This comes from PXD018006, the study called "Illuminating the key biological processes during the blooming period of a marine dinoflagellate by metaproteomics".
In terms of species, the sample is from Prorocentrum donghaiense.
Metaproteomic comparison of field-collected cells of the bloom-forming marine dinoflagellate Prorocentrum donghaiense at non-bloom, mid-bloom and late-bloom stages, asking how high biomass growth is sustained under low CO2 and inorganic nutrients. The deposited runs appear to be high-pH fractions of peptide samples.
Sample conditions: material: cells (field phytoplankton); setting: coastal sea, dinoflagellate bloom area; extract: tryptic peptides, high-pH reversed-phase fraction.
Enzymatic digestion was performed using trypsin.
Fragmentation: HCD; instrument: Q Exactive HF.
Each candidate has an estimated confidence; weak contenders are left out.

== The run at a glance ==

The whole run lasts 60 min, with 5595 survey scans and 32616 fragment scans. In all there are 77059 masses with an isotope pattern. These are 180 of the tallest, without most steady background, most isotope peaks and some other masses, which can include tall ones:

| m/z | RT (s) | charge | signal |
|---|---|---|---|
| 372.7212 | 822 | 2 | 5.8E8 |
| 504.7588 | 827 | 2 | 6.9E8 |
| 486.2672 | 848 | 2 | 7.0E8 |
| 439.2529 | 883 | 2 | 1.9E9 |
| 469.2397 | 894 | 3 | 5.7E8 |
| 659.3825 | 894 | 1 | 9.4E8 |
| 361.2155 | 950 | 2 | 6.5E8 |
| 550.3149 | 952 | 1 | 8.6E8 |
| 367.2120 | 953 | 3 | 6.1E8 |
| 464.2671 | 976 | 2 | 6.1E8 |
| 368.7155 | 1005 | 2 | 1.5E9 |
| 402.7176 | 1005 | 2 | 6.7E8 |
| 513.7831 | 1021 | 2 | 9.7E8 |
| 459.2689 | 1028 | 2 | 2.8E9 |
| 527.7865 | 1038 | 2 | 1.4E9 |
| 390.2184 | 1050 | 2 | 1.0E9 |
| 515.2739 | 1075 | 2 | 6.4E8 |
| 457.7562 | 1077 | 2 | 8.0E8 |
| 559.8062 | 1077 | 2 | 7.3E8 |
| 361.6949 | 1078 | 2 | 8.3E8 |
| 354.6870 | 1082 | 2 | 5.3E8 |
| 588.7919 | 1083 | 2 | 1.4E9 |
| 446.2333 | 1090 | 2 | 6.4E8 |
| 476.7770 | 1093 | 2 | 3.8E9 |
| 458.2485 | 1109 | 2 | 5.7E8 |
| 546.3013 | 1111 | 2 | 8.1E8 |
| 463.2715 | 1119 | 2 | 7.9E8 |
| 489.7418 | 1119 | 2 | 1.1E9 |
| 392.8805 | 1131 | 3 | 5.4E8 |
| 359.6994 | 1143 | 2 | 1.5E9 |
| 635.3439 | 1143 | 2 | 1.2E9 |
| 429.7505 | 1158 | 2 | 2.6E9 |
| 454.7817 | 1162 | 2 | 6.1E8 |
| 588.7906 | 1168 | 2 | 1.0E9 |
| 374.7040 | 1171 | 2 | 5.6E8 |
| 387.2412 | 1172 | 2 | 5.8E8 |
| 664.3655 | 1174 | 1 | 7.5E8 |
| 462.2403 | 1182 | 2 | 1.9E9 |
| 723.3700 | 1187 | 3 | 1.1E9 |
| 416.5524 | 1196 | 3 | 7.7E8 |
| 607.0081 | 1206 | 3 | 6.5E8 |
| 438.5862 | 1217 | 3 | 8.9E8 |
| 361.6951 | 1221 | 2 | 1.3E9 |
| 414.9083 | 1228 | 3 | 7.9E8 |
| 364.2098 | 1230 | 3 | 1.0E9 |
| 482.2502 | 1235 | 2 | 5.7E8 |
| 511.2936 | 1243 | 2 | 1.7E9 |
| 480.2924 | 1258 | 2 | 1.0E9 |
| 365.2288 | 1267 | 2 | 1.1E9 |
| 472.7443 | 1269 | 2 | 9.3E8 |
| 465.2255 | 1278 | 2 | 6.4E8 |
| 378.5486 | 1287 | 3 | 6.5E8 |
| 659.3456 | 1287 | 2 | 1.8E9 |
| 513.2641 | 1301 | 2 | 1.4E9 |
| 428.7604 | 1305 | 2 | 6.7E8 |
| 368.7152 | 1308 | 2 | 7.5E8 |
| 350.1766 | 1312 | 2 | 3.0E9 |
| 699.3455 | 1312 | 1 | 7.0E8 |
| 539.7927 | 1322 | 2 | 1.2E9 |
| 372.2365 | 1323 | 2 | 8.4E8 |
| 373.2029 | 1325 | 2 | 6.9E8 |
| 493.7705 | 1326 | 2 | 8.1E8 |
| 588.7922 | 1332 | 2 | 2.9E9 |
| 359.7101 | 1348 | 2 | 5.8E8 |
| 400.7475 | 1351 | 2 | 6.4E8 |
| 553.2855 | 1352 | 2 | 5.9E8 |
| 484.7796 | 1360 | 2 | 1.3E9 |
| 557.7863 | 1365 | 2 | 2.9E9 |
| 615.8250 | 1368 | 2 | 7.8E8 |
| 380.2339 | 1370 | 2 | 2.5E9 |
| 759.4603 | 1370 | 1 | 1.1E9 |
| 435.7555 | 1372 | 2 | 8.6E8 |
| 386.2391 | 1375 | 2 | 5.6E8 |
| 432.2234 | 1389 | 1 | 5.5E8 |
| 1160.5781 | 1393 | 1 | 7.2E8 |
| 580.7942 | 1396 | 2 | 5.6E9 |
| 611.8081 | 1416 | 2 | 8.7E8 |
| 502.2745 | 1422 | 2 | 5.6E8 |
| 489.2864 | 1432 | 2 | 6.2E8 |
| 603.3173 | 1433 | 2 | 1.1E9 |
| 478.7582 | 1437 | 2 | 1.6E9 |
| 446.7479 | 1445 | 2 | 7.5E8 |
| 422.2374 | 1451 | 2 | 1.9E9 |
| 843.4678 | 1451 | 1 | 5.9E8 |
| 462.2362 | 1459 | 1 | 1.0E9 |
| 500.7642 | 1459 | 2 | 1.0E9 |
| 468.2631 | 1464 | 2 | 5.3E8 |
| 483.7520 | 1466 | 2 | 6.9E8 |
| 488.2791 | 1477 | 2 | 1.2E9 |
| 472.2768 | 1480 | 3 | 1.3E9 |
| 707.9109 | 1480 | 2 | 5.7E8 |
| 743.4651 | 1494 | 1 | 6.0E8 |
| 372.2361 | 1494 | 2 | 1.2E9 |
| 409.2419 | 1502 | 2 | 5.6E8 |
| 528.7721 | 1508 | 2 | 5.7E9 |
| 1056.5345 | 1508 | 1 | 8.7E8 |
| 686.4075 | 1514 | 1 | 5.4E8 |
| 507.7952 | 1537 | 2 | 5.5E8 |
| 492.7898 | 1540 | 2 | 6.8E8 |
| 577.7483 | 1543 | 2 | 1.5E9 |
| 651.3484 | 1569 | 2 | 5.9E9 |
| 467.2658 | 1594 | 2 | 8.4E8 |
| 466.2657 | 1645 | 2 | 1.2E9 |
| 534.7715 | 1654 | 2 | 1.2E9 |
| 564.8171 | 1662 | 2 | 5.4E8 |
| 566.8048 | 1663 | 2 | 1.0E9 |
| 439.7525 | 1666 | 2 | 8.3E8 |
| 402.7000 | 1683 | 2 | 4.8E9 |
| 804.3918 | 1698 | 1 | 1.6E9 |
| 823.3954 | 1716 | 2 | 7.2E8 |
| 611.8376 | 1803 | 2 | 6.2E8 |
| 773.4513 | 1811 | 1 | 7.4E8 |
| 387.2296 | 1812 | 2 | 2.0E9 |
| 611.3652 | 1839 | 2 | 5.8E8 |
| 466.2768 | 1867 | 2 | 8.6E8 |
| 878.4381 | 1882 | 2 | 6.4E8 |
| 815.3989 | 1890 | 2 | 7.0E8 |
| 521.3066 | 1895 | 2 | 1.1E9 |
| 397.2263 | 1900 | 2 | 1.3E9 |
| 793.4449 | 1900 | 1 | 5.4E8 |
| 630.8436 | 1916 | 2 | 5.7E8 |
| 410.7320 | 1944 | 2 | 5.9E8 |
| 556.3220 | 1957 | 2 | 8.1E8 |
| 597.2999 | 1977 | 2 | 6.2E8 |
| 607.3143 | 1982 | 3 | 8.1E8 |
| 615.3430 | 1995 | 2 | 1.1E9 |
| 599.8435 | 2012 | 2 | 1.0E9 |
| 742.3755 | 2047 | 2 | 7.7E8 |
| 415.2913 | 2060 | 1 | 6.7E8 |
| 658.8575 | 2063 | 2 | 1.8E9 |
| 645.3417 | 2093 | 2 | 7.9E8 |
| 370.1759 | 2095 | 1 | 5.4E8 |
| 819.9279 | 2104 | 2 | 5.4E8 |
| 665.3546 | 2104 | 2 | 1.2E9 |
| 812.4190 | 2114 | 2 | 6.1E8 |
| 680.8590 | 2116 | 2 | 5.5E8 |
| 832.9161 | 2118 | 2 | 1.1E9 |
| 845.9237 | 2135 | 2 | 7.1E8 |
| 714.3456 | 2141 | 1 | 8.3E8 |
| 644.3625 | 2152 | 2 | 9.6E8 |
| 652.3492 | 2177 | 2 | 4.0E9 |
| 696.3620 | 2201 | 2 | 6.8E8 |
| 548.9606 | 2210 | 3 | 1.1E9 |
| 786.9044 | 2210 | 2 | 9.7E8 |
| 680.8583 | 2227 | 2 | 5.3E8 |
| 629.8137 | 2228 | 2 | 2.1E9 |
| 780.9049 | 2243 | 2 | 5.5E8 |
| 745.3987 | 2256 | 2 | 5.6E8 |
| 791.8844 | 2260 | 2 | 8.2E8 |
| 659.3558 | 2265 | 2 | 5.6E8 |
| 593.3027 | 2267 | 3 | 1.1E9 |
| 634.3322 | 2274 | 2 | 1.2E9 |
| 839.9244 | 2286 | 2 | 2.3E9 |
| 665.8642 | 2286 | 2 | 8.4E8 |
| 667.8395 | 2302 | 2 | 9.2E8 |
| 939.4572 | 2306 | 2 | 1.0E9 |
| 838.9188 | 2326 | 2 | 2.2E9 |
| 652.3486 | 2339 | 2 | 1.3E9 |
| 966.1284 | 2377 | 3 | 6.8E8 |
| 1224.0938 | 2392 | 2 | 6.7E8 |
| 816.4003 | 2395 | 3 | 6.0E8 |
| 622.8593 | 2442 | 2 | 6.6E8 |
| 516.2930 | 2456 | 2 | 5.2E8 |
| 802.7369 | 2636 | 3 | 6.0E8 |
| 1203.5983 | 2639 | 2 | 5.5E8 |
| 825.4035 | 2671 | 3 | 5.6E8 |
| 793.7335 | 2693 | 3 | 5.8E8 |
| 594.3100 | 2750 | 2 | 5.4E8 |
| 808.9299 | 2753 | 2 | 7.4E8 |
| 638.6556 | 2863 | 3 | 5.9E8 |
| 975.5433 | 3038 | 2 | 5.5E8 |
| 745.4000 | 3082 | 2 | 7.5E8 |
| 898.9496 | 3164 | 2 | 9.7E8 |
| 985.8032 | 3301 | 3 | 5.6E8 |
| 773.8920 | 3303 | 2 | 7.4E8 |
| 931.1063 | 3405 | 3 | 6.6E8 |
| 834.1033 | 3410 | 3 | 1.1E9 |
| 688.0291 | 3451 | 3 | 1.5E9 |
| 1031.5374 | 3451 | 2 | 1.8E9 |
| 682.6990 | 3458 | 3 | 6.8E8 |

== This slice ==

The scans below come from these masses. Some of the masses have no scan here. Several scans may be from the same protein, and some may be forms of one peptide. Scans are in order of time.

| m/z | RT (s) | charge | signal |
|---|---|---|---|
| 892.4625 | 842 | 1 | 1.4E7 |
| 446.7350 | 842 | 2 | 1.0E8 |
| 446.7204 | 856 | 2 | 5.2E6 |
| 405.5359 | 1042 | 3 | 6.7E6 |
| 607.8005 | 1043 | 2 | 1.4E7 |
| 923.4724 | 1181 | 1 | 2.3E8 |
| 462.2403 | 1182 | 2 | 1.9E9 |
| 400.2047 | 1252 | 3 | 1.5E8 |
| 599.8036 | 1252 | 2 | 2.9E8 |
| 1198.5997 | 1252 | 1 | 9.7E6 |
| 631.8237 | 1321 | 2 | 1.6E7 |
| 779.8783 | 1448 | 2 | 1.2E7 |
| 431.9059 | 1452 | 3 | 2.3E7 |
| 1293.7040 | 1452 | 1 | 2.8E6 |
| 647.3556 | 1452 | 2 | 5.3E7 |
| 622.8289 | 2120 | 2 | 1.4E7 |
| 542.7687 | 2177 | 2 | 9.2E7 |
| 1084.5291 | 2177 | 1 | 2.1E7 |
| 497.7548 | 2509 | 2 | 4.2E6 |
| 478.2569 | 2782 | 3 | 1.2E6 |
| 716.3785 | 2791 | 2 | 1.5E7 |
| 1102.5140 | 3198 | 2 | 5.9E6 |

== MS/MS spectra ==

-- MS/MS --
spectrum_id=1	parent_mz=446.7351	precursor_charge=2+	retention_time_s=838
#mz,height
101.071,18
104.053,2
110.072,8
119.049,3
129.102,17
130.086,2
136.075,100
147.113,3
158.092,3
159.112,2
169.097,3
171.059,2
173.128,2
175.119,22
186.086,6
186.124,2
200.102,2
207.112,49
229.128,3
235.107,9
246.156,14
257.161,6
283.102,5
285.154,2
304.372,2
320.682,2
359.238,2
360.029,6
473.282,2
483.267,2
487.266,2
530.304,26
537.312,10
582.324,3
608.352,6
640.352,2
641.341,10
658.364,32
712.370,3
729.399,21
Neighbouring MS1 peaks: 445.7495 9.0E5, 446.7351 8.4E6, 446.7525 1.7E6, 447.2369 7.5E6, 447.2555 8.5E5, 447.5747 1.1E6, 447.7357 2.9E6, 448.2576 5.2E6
Likeliest peptide: YAQGNIAR
Match probability: 99%
Ions assigned:
136.075	immonium Y
207.112	a2
658.364	y6
530.304	y5
175.119	y1
729.399	y7
101.071	immonium Q
246.156	y2
641.341	y6-NH3
235.107	b2
186.086	internal QG
158.092	y1-NH3
229.128	y2-NH3
712.370	y7-NH3
359.238	y3
285.154	internal GNI
200.102	internal AQ
473.282	y4

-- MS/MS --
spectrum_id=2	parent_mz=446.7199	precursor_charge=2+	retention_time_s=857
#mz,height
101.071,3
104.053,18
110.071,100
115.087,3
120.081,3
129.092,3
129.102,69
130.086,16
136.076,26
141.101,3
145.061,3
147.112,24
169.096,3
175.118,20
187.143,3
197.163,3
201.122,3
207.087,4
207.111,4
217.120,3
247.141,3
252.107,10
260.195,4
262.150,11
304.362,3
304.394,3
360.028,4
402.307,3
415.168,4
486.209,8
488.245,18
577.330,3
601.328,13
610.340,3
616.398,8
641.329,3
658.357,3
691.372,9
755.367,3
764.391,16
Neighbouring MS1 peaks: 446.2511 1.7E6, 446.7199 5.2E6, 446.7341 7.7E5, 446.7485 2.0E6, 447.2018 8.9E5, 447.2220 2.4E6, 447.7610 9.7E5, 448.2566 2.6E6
Likeliest peptide: HNYAM[+15.9949]LK
Match probability: 99%
Ions assigned:
110.071	immonium H
129.102	y1-H2O
136.076	immonium Y
147.112	y1
104.053	immonium M
130.086	y1-NH3
252.107	b2
691.372	y6-CH4SO
486.209	b4
260.195	y2
415.168	b3
641.329	y5
577.330	y5-CH4SO
755.367	y6

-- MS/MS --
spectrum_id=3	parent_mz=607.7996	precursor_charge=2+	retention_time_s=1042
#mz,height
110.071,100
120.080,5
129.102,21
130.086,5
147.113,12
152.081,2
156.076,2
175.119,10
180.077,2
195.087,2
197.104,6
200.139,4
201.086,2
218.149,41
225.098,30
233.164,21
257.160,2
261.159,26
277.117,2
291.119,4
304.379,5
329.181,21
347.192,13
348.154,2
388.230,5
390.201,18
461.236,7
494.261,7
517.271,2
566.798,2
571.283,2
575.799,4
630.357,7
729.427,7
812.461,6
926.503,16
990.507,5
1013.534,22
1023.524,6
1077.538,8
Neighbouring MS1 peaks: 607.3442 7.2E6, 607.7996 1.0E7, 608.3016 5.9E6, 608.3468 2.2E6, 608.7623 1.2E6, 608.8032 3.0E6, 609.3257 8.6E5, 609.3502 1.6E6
Likeliest peptide: HSNM[+15.9949]VLENVR
Match probability: 99%
Ions assigned:
110.071	immonium H
225.098	b2
1013.534	y9-CH4SO
926.503	y8-CH4SO
175.119	y1
1077.538	y9
630.357	y5
729.427	y6
197.104	a2
812.461	y7-CH4SO
990.507	y8
388.230	y3
575.799	parent-CH4SO²⁺
517.271	y4
257.160	y2-NH3

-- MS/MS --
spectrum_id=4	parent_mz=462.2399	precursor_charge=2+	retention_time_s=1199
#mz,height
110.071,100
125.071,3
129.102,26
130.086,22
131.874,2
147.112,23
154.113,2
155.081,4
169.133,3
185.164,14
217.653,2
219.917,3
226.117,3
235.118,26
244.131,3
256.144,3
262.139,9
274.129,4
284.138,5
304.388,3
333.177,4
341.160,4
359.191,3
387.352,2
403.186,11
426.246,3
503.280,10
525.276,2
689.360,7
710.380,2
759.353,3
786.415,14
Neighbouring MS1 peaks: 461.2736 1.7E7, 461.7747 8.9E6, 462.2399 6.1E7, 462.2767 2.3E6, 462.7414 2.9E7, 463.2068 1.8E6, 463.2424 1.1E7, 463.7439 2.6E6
Likeliest peptide: HPWGIADK
Match probability: 99%
Ions assigned:
110.071	immonium H
235.118	b2
129.102	y1-H2O
147.112	y1
130.086	y1-NH3
786.415	y7
403.186	b3-H2O
503.280	y5
262.139	y2
689.360	y6
284.138	internal PW
341.160	internal PWG
333.177	y3
256.144	internal PW-CO
759.353	b7-H2O
244.131	y2-H2O

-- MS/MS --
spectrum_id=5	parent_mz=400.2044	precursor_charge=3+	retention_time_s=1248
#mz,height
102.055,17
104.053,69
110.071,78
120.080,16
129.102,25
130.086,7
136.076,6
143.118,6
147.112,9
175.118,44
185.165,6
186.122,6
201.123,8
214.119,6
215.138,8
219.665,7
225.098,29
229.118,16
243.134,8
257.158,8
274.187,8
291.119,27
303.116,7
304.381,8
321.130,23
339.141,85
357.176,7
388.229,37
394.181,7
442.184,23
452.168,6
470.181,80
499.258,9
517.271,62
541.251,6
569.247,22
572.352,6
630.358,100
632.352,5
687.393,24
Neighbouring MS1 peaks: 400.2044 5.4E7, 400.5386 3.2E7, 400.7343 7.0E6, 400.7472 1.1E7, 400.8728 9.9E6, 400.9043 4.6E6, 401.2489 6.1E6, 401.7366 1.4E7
Against scan 3, this peptide measures about 15.99 Da lighter. Shared peaks include scan 3's b2, y1, y3, y4 and y5.
Likeliest peptide: HSNMVLENVR
Match probability: 99%
Ions assigned:
630.358	y5
339.141	b3
470.181	b4
110.071	immonium H
104.053	immonium M
517.271	y4
175.118	y1
388.229	y3
225.098	b2
442.184	a4
321.130	b3-H2O
569.247	b5
102.055	immonium E
499.258	y4-H2O
215.138	internal LE-CO
274.187	y2
243.134	internal LE
257.158	y2-NH3
357.176	internal LEN
214.119	internal NV
186.122	internal NV-CO
452.168	b4-H2O
541.251	a5

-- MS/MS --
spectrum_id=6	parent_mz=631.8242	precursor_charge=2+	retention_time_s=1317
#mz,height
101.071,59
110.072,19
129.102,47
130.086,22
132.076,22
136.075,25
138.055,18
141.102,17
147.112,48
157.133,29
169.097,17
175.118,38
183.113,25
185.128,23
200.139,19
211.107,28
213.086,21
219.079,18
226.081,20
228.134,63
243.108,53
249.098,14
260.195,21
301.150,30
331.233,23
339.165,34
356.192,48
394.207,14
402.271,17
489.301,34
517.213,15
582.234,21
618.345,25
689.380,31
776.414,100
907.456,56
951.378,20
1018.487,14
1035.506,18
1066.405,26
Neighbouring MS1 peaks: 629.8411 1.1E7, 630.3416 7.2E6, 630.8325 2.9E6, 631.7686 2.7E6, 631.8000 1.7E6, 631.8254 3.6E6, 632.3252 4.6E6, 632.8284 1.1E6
Likeliest peptide: INQMSAESAALK
Match probability: 99%
Ions assigned:
776.414	y8
228.134	b2
101.071	immonium Q
907.456	y9
243.108	internal NQ
356.192	b3
147.112	y1
129.102	y1-H2O
339.165	b3-NH3
489.301	y5
689.380	y7
157.133	internal AL-CO
211.107	b2-NH3
618.345	y6
331.233	y3
185.128	internal AL
130.086	y1-NH3
260.195	y2
200.139	a2
219.079	internal MS
1035.506	y10
402.271	y4
1018.487	y10-NH3

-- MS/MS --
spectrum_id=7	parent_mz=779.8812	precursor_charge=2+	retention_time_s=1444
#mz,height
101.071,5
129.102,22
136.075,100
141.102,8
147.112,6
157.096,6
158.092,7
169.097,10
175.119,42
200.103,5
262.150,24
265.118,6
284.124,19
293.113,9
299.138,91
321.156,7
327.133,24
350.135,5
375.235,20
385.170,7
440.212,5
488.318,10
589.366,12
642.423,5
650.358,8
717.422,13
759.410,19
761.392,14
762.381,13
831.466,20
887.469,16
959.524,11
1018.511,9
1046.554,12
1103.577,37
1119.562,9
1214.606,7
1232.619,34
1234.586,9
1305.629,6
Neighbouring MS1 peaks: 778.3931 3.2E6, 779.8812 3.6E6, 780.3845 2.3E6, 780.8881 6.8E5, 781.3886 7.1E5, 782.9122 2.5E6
Likeliest peptide: YYEGSQNQTLLSR
Match probability: 99%
Ions assigned:
136.075	immonium Y
299.138	a2
175.119	y1
1103.577	y10
1232.619	y11
327.133	b2
262.150	y2
831.466	y7
375.235	y3
717.422	y6
1046.554	y9
589.366	y5
959.524	y8
488.318	y4
293.113	internal YE
158.092	y1-NH3
1214.606	y11-H2O
265.118	internal YE-CO
350.135	internal YEG
101.071	immonium Q

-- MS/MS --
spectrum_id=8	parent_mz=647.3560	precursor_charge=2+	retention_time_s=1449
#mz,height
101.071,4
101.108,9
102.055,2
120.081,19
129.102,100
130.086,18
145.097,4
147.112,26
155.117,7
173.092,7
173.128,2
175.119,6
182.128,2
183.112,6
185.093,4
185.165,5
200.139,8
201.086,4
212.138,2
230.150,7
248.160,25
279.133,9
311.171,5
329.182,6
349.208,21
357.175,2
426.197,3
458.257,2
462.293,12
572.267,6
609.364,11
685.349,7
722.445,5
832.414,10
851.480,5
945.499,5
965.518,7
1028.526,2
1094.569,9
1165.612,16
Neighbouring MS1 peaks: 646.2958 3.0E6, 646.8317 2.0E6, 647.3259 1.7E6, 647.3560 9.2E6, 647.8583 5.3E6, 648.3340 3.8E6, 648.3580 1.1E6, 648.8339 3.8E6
Likeliest peptide: KAENELFLTTK
Match probability: 99%
Ions assigned:
129.102	y1-H2O
147.112	y1
248.160	y2
349.208	y3
120.081	immonium F
130.086	y1-NH3
1165.612	y10
462.293	y4
609.364	y5
832.414	b7
1094.569	y9
101.108	a1
200.139	b2
965.518	y8
685.349	b6
230.150	y2-H2O
173.092	internal AE-CO
329.182	b3
572.267	b5
183.112	b2-NH3
722.445	y6
851.480	y7
311.171	b3-H2O
945.499	b8
201.086	internal AE
426.197	b4-NH3
102.055	immonium E
1028.526	b9-H2O
182.128	b2-H2O
357.175	internal NEL

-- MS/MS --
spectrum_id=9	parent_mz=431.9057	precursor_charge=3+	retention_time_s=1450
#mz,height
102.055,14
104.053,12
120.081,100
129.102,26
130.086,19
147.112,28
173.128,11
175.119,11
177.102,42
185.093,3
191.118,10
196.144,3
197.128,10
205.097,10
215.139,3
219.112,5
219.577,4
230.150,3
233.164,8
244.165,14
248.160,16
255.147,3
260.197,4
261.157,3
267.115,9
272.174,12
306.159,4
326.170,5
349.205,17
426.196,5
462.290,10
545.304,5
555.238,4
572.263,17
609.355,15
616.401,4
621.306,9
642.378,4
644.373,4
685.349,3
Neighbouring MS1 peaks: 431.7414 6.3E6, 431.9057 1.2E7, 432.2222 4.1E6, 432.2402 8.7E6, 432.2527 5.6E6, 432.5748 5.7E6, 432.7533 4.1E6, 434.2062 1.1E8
The same neutral mass as scan 8, in a different charge state and at about the same time. The peaks in common include scan 8's b5, b6, y1, y2, y3, y4 and y5.
Likeliest peptide: KAENELFLTTK
Match probability: 99%
Ions assigned:
120.081	immonium F
147.112	y1
129.102	y1-H2O
130.086	y1-NH3
572.263	b5
349.205	y3
248.160	y2
609.355	y5
102.055	immonium E
197.128	internal LT-H2O
462.290	y4
233.164	internal LF-CO
426.196	b4-NH3
555.238	b5-NH3
261.157	internal LF
215.139	internal LT
685.349	b6
230.150	y2-H2O

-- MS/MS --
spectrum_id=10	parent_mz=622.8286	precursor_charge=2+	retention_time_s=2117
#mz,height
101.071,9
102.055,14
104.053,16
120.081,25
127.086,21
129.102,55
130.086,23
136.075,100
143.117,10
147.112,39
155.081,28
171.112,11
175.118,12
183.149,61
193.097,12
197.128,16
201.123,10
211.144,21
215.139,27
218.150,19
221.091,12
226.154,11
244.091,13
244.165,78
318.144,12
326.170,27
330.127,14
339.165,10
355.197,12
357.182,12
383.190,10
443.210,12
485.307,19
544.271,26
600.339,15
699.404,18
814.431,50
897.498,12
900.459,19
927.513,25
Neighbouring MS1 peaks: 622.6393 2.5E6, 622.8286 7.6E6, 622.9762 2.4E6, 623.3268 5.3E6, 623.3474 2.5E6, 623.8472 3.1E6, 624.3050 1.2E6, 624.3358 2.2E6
Likeliest peptide: YGPLDVDLQPK
Match probability: 99%
Ions assigned:
136.075	immonium Y
244.165	y2
183.149	internal PL-CO
129.102	y1-H2O
814.431	y7
147.112	y1
155.081	internal GP
326.170	internal PLD
927.513	y8
130.086	y1-NH3
127.086	internal GP-CO
211.144	internal PL
485.307	y4
699.404	y6
600.339	y5
330.127	internal DVD
193.097	a2
443.210	internal LDVD
221.091	b2
318.144	b3
355.197	y3-NH3
226.154	y2-H2O
383.190	internal GPLD
101.071	immonium Q

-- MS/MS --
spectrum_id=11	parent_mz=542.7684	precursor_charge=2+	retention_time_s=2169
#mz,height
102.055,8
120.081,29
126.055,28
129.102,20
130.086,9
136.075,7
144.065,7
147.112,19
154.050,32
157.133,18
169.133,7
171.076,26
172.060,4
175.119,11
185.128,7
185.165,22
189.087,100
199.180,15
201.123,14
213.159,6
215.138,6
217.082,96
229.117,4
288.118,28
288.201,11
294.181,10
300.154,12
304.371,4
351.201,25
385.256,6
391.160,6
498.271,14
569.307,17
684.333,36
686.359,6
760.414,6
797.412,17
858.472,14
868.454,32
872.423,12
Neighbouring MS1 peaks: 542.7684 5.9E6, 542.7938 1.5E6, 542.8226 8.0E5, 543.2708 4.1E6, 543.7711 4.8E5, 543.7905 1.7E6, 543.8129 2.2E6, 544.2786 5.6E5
Likeliest peptide: SEAIDAFGFK
Match probability: 99%
Ions assigned:
189.087	a2
217.082	b2
684.333	y6
868.454	y8
120.081	immonium F
288.118	b3
351.201	y3
129.102	y1-H2O
147.112	y1
157.133	internal AI-CO
569.307	y5
797.412	y7
498.271	y4
201.123	internal ID-CO
300.154	internal AID
294.181	y2
130.086	y1-NH3
102.055	immonium E
185.128	internal AI
391.160	internal DAFG
229.117	internal ID

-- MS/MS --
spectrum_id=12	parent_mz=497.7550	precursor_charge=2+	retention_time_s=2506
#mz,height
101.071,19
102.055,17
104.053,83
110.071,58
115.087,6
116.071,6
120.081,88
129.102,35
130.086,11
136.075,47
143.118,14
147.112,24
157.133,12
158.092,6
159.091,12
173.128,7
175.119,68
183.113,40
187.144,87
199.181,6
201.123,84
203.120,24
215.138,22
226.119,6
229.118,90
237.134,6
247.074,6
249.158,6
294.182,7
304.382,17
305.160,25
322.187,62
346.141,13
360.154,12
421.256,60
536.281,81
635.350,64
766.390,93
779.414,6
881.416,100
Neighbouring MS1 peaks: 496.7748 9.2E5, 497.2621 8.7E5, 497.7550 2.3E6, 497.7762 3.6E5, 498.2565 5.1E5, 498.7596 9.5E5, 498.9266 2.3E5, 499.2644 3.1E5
Likeliest peptide: IDMVDVFR
Match probability: 99%
Ions assigned:
881.416	y7
766.390	y6
229.118	b2
120.081	immonium F
201.123	a2
104.053	immonium M
536.281	y4
175.119	y1
635.350	y5
322.187	y2
421.256	y3
305.160	y2-NH3
346.141	internal DMV
360.154	b3
158.092	y1-NH3
247.074	internal DM

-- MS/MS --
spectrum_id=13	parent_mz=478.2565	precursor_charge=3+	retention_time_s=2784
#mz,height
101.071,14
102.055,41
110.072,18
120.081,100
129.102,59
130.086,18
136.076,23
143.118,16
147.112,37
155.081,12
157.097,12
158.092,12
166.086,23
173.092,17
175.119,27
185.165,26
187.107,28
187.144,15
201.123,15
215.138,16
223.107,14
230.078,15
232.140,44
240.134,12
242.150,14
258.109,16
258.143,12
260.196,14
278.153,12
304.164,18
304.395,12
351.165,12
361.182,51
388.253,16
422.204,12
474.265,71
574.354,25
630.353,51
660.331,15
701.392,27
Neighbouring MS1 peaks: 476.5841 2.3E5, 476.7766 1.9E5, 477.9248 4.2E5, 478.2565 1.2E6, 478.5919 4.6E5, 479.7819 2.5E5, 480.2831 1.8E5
Likeliest peptide: DNFDVGPLSVLQK selected as M+1
Match probability: 75%
Ions assigned:
120.081	immonium F
129.102	y1-H2O
147.112	y1
574.354	y5
130.086	y1-NH3
388.253	y3
230.078	b2
101.071	immonium Q
258.143	y2-NH3

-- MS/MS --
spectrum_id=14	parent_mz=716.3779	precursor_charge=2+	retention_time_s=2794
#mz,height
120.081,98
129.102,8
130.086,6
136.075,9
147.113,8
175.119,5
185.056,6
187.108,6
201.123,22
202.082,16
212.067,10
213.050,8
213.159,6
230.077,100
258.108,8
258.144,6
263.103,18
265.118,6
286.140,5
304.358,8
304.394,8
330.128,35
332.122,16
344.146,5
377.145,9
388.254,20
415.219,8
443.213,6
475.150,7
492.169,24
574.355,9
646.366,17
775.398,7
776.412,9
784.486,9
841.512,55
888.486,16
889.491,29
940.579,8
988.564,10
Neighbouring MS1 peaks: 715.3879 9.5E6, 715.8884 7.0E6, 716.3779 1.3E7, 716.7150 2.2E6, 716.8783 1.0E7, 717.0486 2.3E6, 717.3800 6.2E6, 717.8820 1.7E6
Likeliest peptide: DNFDVGPLSVLQK
Match probability: 99%
Ions assigned:
230.077	b2
120.081	immonium F
841.512	y8
492.169	b4
201.123	internal LS
388.254	y3
263.103	internal FD
202.082	a2
212.067	b2-H2O
377.145	b3
574.355	y5
784.486	y7
129.102	y1-H2O
213.050	b2-NH3
147.113	y1
940.579	y9
475.150	b4-NH3
187.108	internal SV
130.086	y1-NH3
258.144	y2-NH3
213.159	internal VL

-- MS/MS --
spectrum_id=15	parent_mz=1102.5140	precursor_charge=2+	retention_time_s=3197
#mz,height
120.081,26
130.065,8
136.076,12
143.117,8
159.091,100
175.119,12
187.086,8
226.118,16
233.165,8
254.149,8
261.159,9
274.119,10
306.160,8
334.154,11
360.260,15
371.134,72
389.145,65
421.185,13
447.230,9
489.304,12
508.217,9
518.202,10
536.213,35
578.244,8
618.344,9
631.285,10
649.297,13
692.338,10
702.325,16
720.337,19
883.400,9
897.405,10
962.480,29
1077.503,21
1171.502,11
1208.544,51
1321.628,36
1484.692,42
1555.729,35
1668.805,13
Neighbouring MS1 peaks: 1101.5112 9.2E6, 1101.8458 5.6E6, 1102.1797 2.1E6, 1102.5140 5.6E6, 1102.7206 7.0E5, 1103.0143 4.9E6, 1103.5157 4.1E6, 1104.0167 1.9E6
Likeliest peptide: DSWFLAYIMDTNEEEK[+14.0157]AK
Match probability: 55%
Other possibilities: DSWFLAYIMDTNEEEKAK[+14.0157], probability 30%
Ions assigned (top candidate):
159.091	immonium W
371.134	b3-H2O
389.145	b3
1208.544	y10
1484.692	y12
1321.628	y11
1555.729	y13
536.213	b4
962.480	y8
120.081	immonium F
1077.503	y9
720.337	b6
702.325	b6-H2O
360.260	y3
649.297	b5
1668.805	y14
421.185	internal SWF
489.304	y4
136.076	immonium Y
334.154	internal WF
518.202	b4-H2O
692.338	a6
274.119	internal SW
631.285	b5-H2O
508.217	a4
261.159	internal FL
618.344	y5
883.400	b7
233.165	internal FL-CO
306.160	internal WF-CO

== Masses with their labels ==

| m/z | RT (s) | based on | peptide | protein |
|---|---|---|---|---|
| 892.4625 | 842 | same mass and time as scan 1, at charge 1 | YAQGNIAR | Histidinol dehydrogenase (A0ABN9UG52) |
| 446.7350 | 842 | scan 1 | YAQGNIAR | Histidinol dehydrogenase (A0ABN9UG52) |
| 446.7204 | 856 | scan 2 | HNYAM[+15.9949]LK | EF-hand domain-containing protein (A0ABN9SV38) |
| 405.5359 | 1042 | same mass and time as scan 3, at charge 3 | HSNM[+15.9949]VLENVR | Small nuclear ribonucleoprotein Sm D2 (A0A7S2TC73) |
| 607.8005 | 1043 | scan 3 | HSNM[+15.9949]VLENVR | Small nuclear ribonucleoprotein Sm D2 (A0A7S2TC73) |
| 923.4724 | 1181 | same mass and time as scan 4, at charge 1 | HPWGIADK | Uncharacterized protein (A0ABN9UH97) |
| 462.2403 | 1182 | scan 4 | HPWGIADK | Uncharacterized protein (A0ABN9UH97) |
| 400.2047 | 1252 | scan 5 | HSNMVLENVR | Small nuclear ribonucleoprotein Sm D2 (A0A7S2TC73) |
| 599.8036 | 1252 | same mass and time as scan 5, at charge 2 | HSNMVLENVR | Small nuclear ribonucleoprotein Sm D2 (A0A7S2TC73) |
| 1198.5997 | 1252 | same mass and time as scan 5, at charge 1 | HSNMVLENVR | Small nuclear ribonucleoprotein Sm D2 (A0A7S2TC73) |
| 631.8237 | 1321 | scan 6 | INQMSAESAALK | EF-hand domain-containing protein (A0ABN9SV38) |
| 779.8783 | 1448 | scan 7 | YYEGSQNQTLLSR | Histidinol dehydrogenase (A0ABN9UG52) |
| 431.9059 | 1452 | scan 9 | KAENELFLTTK | EF-hand domain-containing protein (A0ABN9SV38) |
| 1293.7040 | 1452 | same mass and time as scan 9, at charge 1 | KAENELFLTTK | EF-hand domain-containing protein (A0ABN9SV38) |
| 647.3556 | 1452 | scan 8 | KAENELFLTTK | EF-hand domain-containing protein (A0ABN9SV38) |
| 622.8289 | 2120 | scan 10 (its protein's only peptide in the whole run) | YGPLDVDLQPK | Uncharacterized protein (A0ABN9TRQ9) (rests on one peptide) |
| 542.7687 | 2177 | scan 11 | SEAIDAFGFK | Uncharacterized protein (A0ABN9UH97) |
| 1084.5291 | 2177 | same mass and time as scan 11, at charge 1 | SEAIDAFGFK | Uncharacterized protein (A0ABN9UH97) |
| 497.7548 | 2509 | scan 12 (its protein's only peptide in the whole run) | IDMVDVFR | RRM domain-containing protein (A0ABN9WTY4) (rests on one peptide) |
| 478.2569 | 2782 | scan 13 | DNFDVGPLSVLQK selected as M+1 (uncertain) | Small nuclear ribonucleoprotein Sm D2 (A0A7S2TC73), if the peptide is right |
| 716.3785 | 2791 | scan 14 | DNFDVGPLSVLQK | Small nuclear ribonucleoprotein Sm D2 (A0A7S2TC73) |
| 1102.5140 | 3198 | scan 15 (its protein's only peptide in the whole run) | DSWFLAYIMDTNEEEK[+14.0157]AK (site uncertain) | Tr-type G domain-containing protein (A0ABN9USJ5) (rests on one peptide) |

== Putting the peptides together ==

- Scans 1 and 7: 2 peptides of Histidinol dehydrogenase (PCOR1329_LOCUS47862, A0ABN9UG52, Prorocentrum cordatum). These scans cover residues 134-141 and 489-501 of its 509 residues.
- Scans 2, 6, 8 and 9: 3 peptides of EF-hand domain-containing protein (PCOR1329_LOCUS32870, A0ABN9SV38, Prorocentrum cordatum). These scans cover residues 98-104, 323-334 and 359-369 of its 2023 residues.
- Scans 3, 5 and 14: 2 peptides of Small nuclear ribonucleoprotein Sm D2 (PMIC02512_LOCUS2585, A0A7S2TC73, Prorocentrum micans). These scans cover residues 11-23 and 51-60 of its 101 residues. Scan 13 may belong here too.
- Scans 4 and 11: 2 peptides of Uncharacterized protein (PCOR1329_LOCUS48528, A0ABN9UH97, Prorocentrum cordatum). These scans cover residues 283-290 and 294-303 of its 585 residues.